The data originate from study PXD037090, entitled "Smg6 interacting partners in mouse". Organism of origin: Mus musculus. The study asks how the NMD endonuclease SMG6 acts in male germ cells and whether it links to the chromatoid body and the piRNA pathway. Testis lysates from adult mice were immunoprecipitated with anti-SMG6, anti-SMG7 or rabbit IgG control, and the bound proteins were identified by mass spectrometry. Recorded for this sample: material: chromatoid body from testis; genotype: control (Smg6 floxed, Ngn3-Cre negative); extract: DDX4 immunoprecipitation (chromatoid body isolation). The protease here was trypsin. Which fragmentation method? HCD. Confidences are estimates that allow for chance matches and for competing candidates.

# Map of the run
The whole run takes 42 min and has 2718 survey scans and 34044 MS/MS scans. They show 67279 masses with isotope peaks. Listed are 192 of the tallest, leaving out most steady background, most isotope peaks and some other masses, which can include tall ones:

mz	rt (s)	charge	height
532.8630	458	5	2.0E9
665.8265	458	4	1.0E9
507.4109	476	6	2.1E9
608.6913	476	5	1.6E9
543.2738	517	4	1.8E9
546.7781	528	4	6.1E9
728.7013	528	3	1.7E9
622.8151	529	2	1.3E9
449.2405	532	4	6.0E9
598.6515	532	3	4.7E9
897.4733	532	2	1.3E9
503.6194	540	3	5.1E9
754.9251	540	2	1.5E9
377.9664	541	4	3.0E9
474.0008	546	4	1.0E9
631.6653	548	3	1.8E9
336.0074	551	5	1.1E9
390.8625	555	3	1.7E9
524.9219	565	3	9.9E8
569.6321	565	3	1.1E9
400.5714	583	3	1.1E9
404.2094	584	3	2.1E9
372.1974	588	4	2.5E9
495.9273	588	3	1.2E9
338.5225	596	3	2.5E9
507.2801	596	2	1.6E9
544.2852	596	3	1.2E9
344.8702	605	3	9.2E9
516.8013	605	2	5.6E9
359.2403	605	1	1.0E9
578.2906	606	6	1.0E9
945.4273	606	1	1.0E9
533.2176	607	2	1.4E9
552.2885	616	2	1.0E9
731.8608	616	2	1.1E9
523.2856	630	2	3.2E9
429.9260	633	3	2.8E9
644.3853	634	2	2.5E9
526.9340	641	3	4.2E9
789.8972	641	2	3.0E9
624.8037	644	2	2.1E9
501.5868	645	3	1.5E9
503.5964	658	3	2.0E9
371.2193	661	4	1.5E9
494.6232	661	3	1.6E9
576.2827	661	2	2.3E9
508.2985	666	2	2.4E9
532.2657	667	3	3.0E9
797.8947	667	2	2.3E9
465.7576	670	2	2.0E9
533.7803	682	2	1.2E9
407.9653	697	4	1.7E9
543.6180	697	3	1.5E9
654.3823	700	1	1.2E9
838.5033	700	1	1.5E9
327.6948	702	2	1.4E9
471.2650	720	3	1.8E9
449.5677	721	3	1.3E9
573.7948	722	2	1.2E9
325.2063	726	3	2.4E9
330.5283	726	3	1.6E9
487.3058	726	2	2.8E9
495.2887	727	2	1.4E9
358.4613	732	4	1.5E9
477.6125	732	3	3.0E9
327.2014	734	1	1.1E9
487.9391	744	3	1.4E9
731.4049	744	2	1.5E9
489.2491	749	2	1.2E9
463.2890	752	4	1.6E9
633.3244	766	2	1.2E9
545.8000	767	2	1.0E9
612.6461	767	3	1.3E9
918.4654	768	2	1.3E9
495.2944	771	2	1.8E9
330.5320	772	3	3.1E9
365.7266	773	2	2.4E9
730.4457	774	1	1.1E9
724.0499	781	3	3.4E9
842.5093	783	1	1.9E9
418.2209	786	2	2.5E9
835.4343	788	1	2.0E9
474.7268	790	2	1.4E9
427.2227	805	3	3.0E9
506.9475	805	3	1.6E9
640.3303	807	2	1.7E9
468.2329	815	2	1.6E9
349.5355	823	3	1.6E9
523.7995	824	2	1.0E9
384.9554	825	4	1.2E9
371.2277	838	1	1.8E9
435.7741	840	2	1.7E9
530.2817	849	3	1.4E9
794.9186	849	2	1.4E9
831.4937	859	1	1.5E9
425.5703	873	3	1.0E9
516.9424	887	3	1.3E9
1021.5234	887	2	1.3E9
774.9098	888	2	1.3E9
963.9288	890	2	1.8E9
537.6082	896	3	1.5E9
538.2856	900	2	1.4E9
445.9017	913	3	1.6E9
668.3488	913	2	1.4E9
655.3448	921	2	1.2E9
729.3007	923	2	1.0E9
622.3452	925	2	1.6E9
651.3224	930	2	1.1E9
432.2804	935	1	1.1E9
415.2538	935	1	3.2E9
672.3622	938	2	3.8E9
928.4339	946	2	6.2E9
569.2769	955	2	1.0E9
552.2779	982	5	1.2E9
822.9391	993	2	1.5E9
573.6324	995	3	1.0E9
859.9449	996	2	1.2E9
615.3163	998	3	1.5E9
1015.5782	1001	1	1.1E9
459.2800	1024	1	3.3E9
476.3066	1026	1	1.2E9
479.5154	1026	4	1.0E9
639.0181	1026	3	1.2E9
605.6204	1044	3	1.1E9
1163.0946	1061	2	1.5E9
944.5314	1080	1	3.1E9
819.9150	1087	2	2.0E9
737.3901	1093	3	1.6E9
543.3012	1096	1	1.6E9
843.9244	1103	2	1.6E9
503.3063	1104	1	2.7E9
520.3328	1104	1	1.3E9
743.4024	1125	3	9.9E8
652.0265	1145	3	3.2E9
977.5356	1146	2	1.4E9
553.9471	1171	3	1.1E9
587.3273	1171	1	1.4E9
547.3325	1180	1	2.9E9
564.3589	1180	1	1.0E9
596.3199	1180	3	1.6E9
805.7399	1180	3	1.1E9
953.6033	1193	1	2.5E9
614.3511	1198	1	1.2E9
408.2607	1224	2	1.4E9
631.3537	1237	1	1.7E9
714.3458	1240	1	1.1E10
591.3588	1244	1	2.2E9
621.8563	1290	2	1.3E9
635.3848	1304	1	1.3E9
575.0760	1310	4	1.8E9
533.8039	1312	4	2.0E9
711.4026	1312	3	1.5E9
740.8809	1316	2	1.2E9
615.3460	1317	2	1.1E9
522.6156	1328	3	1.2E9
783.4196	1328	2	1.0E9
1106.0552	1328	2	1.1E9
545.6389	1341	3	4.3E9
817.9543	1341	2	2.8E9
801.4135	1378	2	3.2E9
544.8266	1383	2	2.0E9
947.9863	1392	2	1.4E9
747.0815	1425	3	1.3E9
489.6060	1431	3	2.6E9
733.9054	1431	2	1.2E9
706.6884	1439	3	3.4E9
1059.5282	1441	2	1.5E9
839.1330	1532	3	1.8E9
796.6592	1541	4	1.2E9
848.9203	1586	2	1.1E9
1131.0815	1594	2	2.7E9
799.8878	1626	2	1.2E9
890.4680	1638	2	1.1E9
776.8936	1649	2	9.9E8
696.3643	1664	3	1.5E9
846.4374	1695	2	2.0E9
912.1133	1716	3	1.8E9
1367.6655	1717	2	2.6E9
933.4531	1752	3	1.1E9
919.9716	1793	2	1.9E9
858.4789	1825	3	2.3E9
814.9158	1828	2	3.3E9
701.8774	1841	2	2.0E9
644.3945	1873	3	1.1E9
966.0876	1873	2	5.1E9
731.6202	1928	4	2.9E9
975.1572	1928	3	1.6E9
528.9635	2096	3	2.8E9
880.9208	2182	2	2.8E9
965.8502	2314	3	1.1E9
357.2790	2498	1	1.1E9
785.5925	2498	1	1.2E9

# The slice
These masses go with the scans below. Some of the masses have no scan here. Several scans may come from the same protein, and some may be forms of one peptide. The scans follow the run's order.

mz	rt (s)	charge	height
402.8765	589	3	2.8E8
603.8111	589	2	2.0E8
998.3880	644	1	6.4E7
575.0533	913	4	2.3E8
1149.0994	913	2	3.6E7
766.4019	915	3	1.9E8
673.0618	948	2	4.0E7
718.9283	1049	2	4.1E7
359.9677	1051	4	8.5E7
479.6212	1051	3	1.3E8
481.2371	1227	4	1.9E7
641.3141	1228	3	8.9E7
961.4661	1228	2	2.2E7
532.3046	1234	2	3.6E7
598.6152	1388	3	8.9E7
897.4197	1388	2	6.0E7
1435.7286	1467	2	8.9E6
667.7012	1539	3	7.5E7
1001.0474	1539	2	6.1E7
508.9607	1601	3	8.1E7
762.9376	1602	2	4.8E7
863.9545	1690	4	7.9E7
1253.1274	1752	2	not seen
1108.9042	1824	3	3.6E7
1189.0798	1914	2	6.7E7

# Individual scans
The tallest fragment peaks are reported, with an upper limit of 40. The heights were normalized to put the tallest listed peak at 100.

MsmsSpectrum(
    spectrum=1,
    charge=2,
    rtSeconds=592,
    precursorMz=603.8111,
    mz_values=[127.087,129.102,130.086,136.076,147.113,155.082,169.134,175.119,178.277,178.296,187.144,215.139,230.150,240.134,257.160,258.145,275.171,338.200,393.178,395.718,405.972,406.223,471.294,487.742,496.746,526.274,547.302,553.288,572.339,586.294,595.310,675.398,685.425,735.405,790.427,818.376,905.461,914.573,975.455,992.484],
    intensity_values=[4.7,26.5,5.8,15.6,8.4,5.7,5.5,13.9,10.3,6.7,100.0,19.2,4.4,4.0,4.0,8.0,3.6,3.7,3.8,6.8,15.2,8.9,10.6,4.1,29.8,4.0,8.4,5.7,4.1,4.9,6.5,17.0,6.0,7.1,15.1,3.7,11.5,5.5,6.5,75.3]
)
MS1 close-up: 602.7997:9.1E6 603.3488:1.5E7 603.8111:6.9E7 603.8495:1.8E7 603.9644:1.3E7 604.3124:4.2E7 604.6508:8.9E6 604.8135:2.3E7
Call: TISDDKC[Carbamidomethyl]LVR (very strong)
Protein: Serine/threonine-protein kinase 31 (Stk31, Q99MW1)
Peak assignments:
ion	m/z
y1	175.12
a2	187.14
b2	215.14
y2-17	257.16
y5^2+	338.20
y6^2+	395.72
y8-18^2+	487.74
y8^2+	496.75
y4	547.30
y9^2+	553.29
y5	675.40
y6	790.43
y8-17	975.46
y8	992.48

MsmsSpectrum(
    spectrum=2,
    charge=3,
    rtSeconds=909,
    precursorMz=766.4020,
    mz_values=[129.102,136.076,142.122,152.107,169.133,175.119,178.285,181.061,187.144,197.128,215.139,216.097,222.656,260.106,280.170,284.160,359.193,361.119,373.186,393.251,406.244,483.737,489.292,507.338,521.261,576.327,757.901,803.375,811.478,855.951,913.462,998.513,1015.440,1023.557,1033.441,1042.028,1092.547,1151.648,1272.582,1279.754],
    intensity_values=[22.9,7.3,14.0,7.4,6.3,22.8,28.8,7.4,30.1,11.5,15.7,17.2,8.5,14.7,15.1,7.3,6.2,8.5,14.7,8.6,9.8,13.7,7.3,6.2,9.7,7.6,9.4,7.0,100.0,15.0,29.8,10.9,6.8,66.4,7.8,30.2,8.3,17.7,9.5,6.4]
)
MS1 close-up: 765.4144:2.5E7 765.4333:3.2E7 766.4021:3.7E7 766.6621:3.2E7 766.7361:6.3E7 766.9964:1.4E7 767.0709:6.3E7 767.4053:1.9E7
Call: LTSGIDAC[Carbamidomethyl]EAKKPDPNQLALR (very strong)
Protein: Serine/threonine-protein kinase 31 (Stk31, Q99MW1)
Peak assignments:
ion	m/z
y1	175.12
a2	187.14
b2-18	197.13
b2	215.14
b3-18	284.16
b4	359.19
internal AC[Carbamidomethyl]E	361.12
y7^2+	406.24
y10^2+	576.33
y7	811.48
y15^2+	855.95
y16^2+	913.46
y18^2+	998.51
y9	1023.56
y19^2+	1042.03
y20^2+	1092.55
y10	1151.65
y11	1279.75

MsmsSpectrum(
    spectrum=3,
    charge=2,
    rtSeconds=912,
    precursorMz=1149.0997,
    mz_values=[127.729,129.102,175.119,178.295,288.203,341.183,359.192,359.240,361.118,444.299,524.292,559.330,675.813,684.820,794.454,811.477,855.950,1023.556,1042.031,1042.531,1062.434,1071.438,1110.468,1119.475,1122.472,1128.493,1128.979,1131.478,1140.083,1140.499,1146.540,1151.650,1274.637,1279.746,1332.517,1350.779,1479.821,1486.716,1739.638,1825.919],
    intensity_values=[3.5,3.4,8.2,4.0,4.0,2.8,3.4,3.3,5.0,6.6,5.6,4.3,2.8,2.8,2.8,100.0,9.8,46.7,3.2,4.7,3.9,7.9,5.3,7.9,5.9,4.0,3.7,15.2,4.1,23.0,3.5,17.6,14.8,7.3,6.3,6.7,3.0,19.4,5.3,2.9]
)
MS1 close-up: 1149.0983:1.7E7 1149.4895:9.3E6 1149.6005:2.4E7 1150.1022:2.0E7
The same neutral mass as scan 2, in a different charge state and at about the same time. Shared peaks include scan 2's b4, y1, y7, y9, y10, y11, y15^2+ and y19^2+.
Call: LTSGIDAC[Carbamidomethyl]EAKKPDPNQLALR (very strong)
Protein: Serine/threonine-protein kinase 31 (Stk31, Q99MW1)
Peak assignments:
ion	m/z
y1	175.12
y2	288.20
b4-18	341.18
b4	359.19
y3	359.24
internal AC[Carbamidomethyl]E	361.12
y7-17	794.45
y7	811.48
y15^2+	855.95
y9	1023.56
y19^2+	1042.03
y19^2+ isotope	1042.53
precursor-18^2+	1140.08
b11	1146.54
y10	1151.65
b12	1274.64
y11	1279.75
y12	1350.78
y13	1479.82
b14	1486.72
y16	1825.92

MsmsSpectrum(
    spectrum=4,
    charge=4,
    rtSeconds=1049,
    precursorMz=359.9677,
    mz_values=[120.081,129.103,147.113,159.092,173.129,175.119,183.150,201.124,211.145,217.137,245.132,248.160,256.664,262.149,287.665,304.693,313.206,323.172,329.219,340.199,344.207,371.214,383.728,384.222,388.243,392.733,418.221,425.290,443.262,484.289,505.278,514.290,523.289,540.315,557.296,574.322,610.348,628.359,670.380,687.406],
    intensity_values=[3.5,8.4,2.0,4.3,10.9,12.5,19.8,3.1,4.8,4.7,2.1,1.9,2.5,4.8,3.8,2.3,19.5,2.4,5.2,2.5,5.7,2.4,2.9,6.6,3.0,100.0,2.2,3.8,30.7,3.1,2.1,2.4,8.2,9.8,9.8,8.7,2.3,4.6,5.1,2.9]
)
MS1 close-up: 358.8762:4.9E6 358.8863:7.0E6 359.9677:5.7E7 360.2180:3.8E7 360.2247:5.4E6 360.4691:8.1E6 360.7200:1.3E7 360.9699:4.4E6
Call: SLKNPIPLWGRR (very strong)
Protein: Serine/threonine-protein kinase 31 (Stk31, Q99MW1)
Peak assignments:
ion	m/z
imm. W	159.09
a2	173.13
y1	175.12
internal PI-28	183.15
b2	201.12
internal PI	211.15
b5-17^2+	262.15
y4^2+	287.67
b3	329.22
internal KNP	340.20
y5^2+	344.21
y3-17	371.21
y6-17^2+	384.22
y3	388.24
y6^2+	392.73
b4	443.26
b5-17	523.29
b5	540.32
y4-17	557.30
y4	574.32
internal PLWGR	610.35
y5-17	670.38
y5	687.41

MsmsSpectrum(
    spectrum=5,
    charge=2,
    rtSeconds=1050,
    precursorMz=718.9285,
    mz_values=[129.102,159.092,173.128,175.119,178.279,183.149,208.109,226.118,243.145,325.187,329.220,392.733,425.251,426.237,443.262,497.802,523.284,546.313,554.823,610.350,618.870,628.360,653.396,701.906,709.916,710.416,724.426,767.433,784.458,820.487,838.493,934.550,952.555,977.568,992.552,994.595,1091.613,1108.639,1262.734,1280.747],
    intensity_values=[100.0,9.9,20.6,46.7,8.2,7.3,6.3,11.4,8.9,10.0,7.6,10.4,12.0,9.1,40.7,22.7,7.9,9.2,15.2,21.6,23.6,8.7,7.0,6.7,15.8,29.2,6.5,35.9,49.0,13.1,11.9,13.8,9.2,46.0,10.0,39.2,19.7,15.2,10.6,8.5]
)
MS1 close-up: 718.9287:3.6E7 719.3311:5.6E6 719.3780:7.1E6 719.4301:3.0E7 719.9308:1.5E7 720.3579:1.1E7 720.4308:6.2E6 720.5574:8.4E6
Same neutral mass as scan 4, at another charge and at about the same time. Shared peaks include that scan's b3, b4, y1 and y6^2+.
Call: SLKNPIPLWGRR (strong)
Protein: Serine/threonine-protein kinase 31 (Stk31, Q99MW1)
Peak assignments:
ion	m/z
imm. W	159.09
a2	173.13
y1	175.12
internal KN	243.15
internal NPI	325.19
b3	329.22
y6^2+	392.73
b4-18	425.25
b4-17	426.24
b4	443.26
y8^2+	497.80
b5-17	523.28
y9-17^2+	546.31
y9^2+	554.82
internal PLWGR	610.35
y10^2+	618.87
b6	653.40
precursor-18^2+	709.92
precursor-17^2+	710.42
y6-17	767.43
y6	784.46
y8-17	977.57
y8	994.60
y9-17	1091.61
y9	1108.64
b11	1262.73

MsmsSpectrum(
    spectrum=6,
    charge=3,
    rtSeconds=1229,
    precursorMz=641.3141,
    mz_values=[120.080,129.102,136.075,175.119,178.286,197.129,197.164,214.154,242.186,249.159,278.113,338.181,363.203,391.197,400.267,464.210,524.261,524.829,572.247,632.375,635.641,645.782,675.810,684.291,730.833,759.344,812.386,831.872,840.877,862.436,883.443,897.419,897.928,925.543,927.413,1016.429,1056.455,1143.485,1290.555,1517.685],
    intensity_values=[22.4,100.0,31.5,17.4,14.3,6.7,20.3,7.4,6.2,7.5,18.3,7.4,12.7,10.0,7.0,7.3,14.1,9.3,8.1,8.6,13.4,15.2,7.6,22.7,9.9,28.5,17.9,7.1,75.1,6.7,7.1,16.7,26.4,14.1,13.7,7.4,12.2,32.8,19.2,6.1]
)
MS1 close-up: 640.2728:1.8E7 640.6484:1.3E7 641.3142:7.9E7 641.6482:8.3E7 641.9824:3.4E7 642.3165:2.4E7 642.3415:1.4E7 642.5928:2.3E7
Call: KIYGGLFSEDKC[Carbamidomethyl]WYR (very strong)
Protein: Serine/threonine-protein kinase 31 (Stk31, Q99MW1)
Peak assignments:
ion	m/z
imm. F	120.08
imm. Y	136.08
y1	175.12
b2	242.19
internal YGG	278.11
y2	338.18
internal IYGG	391.20
y6^2+	464.21
y3	524.26
y8^2+	572.25
b6	632.38
precursor-17^3+	635.64
y9^2+	645.78
y4	684.29
y11^2+	730.83
y12^2+	759.34
y5	812.39
y13-18^2+	831.87
y13^2+	840.88
y14^2+	897.42
y14^2+ isotope	897.93
y6	927.41
y7	1056.46
y8	1143.49
y9	1290.56
y12	1517.69

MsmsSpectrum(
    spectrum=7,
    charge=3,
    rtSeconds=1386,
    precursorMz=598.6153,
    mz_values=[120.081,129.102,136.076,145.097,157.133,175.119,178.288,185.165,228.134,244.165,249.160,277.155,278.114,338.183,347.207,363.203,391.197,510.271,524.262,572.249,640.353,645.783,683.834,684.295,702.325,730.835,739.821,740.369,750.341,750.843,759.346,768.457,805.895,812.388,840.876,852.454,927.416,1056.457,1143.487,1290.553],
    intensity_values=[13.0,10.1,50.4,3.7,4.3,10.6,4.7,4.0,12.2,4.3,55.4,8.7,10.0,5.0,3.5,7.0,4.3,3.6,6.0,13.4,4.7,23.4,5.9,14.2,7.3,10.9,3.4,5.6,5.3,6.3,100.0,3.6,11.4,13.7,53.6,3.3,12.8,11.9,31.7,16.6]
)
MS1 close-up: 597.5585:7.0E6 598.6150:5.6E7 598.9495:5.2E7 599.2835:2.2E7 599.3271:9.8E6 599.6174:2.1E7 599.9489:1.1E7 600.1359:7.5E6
Against scan 6, the neutral mass is about 128.10 Da lighter. Recurring here: scan 6's y7, y8, y8^2+, y9, y9^2+, y11^2+, y12^2+ and y13^2+.
Call: IYGGLFSEDKC[Carbamidomethyl]WYR (very strong)
Protein: Serine/threonine-protein kinase 31 (Stk31, Q99MW1)
Peak assignments:
ion	m/z
imm. F	120.08
imm. Y	136.08
y1	175.12
internal GGL	228.13
a2	249.16
b2	277.16
internal YGG	278.11
y2	338.18
a4	363.20
b4	391.20
y3	524.26
y8^2+	572.25
y9^2+	645.78
y4	684.30
y10^2+	702.33
y11^2+	730.84
y12-18^2+	750.34
y12-18^2+ isotope	750.84
y12^2+	759.35
y5	812.39
y13^2+	840.88
y6	927.42
y7	1056.46
y8	1143.49
y9	1290.55

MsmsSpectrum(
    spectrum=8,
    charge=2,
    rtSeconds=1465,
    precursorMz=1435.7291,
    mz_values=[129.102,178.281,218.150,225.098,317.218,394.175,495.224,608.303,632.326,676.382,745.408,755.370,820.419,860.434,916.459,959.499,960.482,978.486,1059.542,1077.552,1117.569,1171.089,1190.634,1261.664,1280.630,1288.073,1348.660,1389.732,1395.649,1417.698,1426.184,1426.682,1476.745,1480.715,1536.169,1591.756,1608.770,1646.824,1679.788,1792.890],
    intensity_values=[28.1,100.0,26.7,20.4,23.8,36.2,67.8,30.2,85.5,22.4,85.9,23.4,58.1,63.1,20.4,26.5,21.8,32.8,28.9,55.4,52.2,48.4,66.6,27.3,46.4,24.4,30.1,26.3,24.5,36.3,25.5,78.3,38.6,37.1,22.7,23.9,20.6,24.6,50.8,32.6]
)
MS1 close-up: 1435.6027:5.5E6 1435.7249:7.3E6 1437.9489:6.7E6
Call: IKATYQDGTVIAQAEYGTVDIGEEVAK at M+1 (very strong)
Protein: Serine/threonine-protein kinase 31 (Stk31, Q99MW1)
Peak assignments:
ion	m/z
y1-18	129.10
y2	218.15
y3	317.22
y6	632.33
y7	745.41
b7	820.42
y8	860.43
y9	959.50
b9-18	960.48
b9	978.49
b10-18	1059.54
b10	1077.55
y11	1117.57
b11	1190.63
b12	1261.66
y12	1280.63
b13	1389.73
y14	1480.72
y15-17	1591.76
y15	1608.77
y16	1679.79
y17	1792.89

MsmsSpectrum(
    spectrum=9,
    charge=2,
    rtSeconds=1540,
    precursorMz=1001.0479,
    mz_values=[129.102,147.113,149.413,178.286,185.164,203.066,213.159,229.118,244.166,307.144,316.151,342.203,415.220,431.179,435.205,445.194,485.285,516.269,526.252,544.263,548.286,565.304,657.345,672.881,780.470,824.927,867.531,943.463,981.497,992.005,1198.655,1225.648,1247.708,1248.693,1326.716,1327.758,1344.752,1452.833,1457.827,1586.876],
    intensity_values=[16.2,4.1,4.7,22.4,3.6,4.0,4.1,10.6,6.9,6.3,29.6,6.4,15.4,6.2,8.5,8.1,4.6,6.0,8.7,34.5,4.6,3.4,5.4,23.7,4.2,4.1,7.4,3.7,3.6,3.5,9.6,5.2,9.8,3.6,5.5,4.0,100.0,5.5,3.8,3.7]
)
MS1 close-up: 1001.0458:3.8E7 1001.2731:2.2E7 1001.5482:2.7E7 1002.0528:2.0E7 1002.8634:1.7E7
Call: SDIVEIPPELQFSSIAKK (strong)
Protein: Serine/threonine-protein kinase 31 (Stk31, Q99MW1)
Peak assignments:
ion	m/z
y1-18	129.10
y1	147.11
internal IV-28	185.16
b2	203.07
internal IV	213.16
internal DI	229.12
b3	316.15
internal IVE	342.20
b4	415.22
a5	516.27
b5-18	526.25
b5	544.26
b6	657.35
y12^2+	672.88
y7	780.47
y11	1247.71
y12	1344.75
y13	1457.83
y14	1586.88

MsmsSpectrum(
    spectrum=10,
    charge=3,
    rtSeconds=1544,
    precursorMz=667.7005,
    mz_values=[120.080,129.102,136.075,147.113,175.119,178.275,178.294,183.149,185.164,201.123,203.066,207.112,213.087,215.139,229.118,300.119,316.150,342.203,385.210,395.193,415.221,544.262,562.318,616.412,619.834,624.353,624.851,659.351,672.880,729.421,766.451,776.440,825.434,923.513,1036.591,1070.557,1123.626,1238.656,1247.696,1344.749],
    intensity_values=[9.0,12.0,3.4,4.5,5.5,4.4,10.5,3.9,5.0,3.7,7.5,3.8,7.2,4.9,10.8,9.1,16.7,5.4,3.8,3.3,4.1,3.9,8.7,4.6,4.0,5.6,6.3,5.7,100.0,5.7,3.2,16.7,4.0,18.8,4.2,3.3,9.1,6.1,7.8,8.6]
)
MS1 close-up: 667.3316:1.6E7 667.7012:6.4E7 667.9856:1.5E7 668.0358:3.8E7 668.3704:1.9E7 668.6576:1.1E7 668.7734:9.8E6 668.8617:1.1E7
The same neutral mass as scan 9, in a different charge state and at about the same time. The peaks in common include that scan's b2, b3, b4, b5, y1, y11, y12 and y12^2+.
Call: SDIVEIPPELQFSSIAKK (strong)
Protein: Serine/threonine-protein kinase 31 (Stk31, Q99MW1)
Peak assignments:
ion	m/z
imm. F	120.08
y1-18	129.10
y1	147.11
internal SI	201.12
b2	203.07
internal DI	229.12
b3	316.15
internal IVE	342.20
b4	415.22
b5	544.26
y11^2+	624.35
y11^2+ isotope	624.85
y12^2+	672.88
y13^2+	729.42
y11	1247.70
y12	1344.75

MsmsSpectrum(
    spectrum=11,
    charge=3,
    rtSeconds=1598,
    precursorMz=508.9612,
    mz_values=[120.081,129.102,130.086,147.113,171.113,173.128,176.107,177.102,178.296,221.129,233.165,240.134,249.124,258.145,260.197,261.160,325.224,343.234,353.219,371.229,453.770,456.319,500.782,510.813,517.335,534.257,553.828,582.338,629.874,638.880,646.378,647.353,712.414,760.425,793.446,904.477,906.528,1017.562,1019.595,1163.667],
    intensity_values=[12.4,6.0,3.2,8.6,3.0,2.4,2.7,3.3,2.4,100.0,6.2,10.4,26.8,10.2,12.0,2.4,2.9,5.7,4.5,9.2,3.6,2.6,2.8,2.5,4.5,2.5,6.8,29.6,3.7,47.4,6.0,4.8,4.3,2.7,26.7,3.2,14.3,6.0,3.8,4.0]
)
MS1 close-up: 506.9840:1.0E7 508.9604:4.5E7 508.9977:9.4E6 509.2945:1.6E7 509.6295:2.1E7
Call: TFLGSLIFEKEIK (very strong)
Protein: Serine/threonine-protein kinase 31 (Stk31, Q99MW1)
Peak assignments:
ion	m/z
imm. F	120.08
y1-18	129.10
y1-17	130.09
y1	147.11
internal LG	171.11
a2	221.13
internal FL-28	233.17
internal EK-18	240.13
b2	249.12
internal EK	258.15
y2	260.20
internal FL	261.16
y3-18	371.23
y7^2+	453.77
y4	517.34
internal FEKE	534.26
y9^2+	553.83
y10^2+	582.34
y11-18^2+	629.87
y11^2+	638.88
y5	646.38
y12^2+	712.41
y6	793.45
y7	906.53
y10	1163.67

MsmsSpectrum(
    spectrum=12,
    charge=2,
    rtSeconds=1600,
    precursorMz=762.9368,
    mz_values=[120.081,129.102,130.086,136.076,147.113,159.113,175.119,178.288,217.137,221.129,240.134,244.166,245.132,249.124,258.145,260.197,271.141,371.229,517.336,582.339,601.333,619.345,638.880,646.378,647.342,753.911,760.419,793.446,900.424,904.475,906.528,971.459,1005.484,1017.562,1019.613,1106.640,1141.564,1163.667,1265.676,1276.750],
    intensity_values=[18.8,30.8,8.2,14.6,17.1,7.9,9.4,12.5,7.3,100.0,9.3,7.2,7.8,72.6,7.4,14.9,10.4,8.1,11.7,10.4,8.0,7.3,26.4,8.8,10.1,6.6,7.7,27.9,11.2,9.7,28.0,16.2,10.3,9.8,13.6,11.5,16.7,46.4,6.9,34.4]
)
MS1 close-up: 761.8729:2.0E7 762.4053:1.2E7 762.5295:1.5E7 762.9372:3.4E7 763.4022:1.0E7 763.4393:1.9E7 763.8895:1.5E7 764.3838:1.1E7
The same neutral mass as scan 11, at another charge and at about the same time. Recurring here: scan 11's y2, y4, y5, y6, y7, y10, y10^2+ and y11^2+.
Call: TFLGSLIFEKEIK (very strong)
Protein: Serine/threonine-protein kinase 31 (Stk31, Q99MW1)
Peak assignments:
ion	m/z
imm. F	120.08
y1-18	129.10
y1-17	130.09
y1	147.11
a2	221.13
internal EK-18	240.13
b2	249.12
internal EK	258.15
y2	260.20
y3-18	371.23
y4	517.34
y10^2+	582.34
b6-18	601.33
b6	619.35
y11^2+	638.88
y5	646.38
y6	793.45
y7	906.53
y8	1019.61
y9	1106.64
y10	1163.67
b11	1265.68
y11	1276.75
Likely also present: VGNLGLATSFFNER [z=2] - y1 175.12, b3 271.14, y7 900.42, y8 971.46, y10 1141.56

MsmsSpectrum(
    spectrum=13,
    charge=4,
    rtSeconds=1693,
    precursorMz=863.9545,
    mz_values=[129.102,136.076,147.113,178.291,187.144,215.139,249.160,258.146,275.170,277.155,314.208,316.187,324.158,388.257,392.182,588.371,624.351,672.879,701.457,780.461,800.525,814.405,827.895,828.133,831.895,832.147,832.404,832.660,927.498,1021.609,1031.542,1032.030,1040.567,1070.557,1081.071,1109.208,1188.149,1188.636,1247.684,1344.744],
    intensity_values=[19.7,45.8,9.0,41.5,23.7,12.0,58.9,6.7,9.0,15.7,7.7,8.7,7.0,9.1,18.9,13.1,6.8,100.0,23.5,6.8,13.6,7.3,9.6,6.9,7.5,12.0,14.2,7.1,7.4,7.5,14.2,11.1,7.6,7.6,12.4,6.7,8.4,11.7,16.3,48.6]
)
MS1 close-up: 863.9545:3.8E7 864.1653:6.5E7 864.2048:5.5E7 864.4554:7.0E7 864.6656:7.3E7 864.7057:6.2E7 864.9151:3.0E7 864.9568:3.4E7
Relative to scan 9, the neutral mass is about 1451.71 Da heavier. Recurring here: that scan's y1, y7, y11, y12 and y12^2+.
Call: YIDYGNTEILNRSDIVEIPPELQFSSIAKK (strong)
Protein: Serine/threonine-protein kinase 31 (Stk31, Q99MW1)
Peak assignments:
ion	m/z
y1-18	129.10
imm. Y	136.08
y1	147.11
a2	249.16
b2	277.16
b3	392.18
y11^2+	624.35
y12^2+	672.88
y7	780.46
b14^2+	827.90
y9	1021.61
y11	1247.68
y12	1344.74
Likely also present: GAPGPSTC[Carbamidomethyl]MKENQLESQKMDMSNMVLSLIQK [z=4] - y2 275.17, y3 388.26, y5 588.37, y6 701.46, y7 800.53

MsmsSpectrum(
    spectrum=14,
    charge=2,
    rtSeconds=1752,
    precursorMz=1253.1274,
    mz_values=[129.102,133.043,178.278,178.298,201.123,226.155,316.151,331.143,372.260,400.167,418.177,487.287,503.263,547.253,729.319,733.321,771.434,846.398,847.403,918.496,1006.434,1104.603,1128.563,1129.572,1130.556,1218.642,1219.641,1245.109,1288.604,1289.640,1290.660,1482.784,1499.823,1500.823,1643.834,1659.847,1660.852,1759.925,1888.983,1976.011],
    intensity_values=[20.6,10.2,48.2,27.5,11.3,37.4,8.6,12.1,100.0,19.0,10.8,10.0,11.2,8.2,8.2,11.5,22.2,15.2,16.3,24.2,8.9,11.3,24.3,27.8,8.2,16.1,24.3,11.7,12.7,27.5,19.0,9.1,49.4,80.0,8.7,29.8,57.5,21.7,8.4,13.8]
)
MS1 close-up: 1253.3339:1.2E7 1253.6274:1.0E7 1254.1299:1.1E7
Call: IGC[Carbamidomethyl]SLSEVC[Carbamidomethyl]PLANSVFGNLDPKK (strong)
Protein: Serine/threonine-protein kinase 31 (Stk31, Q99MW1)
Peak assignments:
ion	m/z
y1-18	129.10
imm. C(cam)	133.04
internal SEV	316.15
b3	331.14
y3	372.26
b4-18	400.17
b4	418.18
y4	487.29
b7-18	729.32
y7	771.43
b8	846.40
b8 isotope	847.40
y8	918.50
b9	1006.43
y10	1104.60
y11	1218.64
y14-17	1482.78
y14	1499.82
y14 isotope	1500.82
y15	1659.85
y15 isotope	1660.85

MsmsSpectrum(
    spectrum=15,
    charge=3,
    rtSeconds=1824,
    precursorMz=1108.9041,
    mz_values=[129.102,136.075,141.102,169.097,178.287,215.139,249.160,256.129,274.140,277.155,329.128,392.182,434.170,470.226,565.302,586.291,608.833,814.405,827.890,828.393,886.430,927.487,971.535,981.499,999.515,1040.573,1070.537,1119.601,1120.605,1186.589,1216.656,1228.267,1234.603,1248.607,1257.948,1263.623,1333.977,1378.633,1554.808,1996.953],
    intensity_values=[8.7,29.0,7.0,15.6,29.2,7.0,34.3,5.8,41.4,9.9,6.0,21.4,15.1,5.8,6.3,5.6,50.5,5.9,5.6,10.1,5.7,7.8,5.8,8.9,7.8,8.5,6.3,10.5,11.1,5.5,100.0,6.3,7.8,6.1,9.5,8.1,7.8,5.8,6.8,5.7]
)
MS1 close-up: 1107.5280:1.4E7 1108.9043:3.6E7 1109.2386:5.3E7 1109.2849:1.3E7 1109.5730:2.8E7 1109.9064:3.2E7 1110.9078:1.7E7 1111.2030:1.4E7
Against scan 13, the neutral mass is about 128.10 Da lighter. Shared peaks include that scan's b2, b3 and b14^2+. Shifted by that mass, divided by the ion's charge: scan 13's y11 to 1119.60 (y10 here), y12 to 1216.66 (y11 here), y12^2+ to 608.83 (y11^2+ here).
Call: YIDYGNTEILNRSDIVEIPPELQFSSIAK (weak)
Protein: Serine/threonine-protein kinase 31 (Stk31, Q99MW1), if the peptide is right
Peak assignments:
ion	m/z
y1-18	129.10
imm. Y	136.08
a2	249.16
b2	277.16
b3	392.18
internal PPELQ	565.30
y11^2+	608.83
b14^2+	827.89
b14^2+ isotope	828.39
y10	1119.60
y10 isotope	1120.61
y11	1216.66

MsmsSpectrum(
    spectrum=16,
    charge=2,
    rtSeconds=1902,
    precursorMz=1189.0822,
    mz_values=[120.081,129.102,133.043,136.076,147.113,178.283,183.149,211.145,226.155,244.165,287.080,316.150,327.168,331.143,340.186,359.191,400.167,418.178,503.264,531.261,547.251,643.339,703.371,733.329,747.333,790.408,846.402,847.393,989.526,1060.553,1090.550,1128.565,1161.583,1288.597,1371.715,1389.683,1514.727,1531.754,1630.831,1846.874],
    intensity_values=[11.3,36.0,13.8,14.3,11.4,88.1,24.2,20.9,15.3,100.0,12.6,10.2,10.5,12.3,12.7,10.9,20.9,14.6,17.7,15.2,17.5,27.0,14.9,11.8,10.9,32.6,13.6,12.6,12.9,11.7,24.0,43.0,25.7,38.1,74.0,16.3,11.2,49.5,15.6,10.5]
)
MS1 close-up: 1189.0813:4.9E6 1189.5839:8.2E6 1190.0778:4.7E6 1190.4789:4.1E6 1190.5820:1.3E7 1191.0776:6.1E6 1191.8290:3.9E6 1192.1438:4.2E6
Compared with scan 14, this peptide measures about 128.09 Da lighter. The peaks in common include scan 14's b3, b4 and b8. Shifted by that mass: scan 14's y3 to 244.17 (y2 here), y4 to 359.19 (y3 here), y7 to 643.34 (y6 here), y8 to 790.41 (y7 here), y11 to 1090.55 (y10 here).
Call: IGC[Carbamidomethyl]SLSEVC[Carbamidomethyl]PLANSVFGNLDPK (very strong)
Protein: Serine/threonine-protein kinase 31 (Stk31, Q99MW1)
Peak assignments:
ion	m/z
imm. F	120.08
y1-18	129.10
imm. C(cam)	133.04
y1	147.11
internal PL-28	183.15
internal PL	211.15
y2-18	226.16
y2	244.17
internal SEV	316.15
b3	331.14
y3	359.19
b4-18	400.17
b4	418.18
a5	503.26
b5	531.26
y6	643.34
b7	747.33
y7	790.41
b8	846.40
y10	1090.55
y11	1161.58
y13	1371.72
y14-17	1514.73
y14	1531.75
y15	1630.83

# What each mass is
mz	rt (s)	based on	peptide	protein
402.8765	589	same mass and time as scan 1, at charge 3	TISDDKC[Carbamidomethyl]LVR	Stk31
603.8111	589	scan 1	TISDDKC[Carbamidomethyl]LVR	Stk31
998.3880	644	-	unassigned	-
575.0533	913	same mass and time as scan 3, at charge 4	LTSGIDAC[Carbamidomethyl]EAKKPDPNQLALR	Stk31
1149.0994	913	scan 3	LTSGIDAC[Carbamidomethyl]EAKKPDPNQLALR	Stk31
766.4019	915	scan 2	LTSGIDAC[Carbamidomethyl]EAKKPDPNQLALR	Stk31
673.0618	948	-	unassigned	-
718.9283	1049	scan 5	SLKNPIPLWGRR	Stk31
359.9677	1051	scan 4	SLKNPIPLWGRR	Stk31
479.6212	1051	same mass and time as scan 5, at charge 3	SLKNPIPLWGRR	Stk31
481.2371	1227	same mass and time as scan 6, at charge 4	KIYGGLFSEDKC[Carbamidomethyl]WYR	Stk31
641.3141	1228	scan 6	KIYGGLFSEDKC[Carbamidomethyl]WYR	Stk31
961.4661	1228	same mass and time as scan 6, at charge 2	KIYGGLFSEDKC[Carbamidomethyl]WYR	Stk31
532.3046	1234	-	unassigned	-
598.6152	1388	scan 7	IYGGLFSEDKC[Carbamidomethyl]WYR	Stk31
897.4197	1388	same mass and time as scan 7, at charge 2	IYGGLFSEDKC[Carbamidomethyl]WYR	Stk31
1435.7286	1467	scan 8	IKATYQDGTVIAQAEYGTVDIGEEVAK at M+1	Stk31
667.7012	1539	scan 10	SDIVEIPPELQFSSIAKK	Stk31
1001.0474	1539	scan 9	SDIVEIPPELQFSSIAKK	Stk31
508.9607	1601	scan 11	TFLGSLIFEKEIK	Stk31
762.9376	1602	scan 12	TFLGSLIFEKEIK	Stk31
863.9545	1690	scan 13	YIDYGNTEILNRSDIVEIPPELQFSSIAKK	Stk31
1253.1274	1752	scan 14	IGC[Carbamidomethyl]SLSEVC[Carbamidomethyl]PLANSVFGNLDPKK	Stk31
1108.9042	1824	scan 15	YIDYGNTEILNRSDIVEIPPELQFSSIAK (uncertain)	Stk31, if the peptide is right
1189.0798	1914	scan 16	IGC[Carbamidomethyl]SLSEVC[Carbamidomethyl]PLANSVFGNLDPK	Stk31

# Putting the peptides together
- Scans 1, 2, 3, 4, 5, 6, 7, 8, 9, 10, 11, 12, 13, 14 and 16: 11 peptides of Serine/threonine-protein kinase 31 (Stk31, Q99MW1). These scans cover residues 61-97, 103-142, 164-176, 179-205 and 214-246 of its 1018 residues. Scan 15 may belong here too.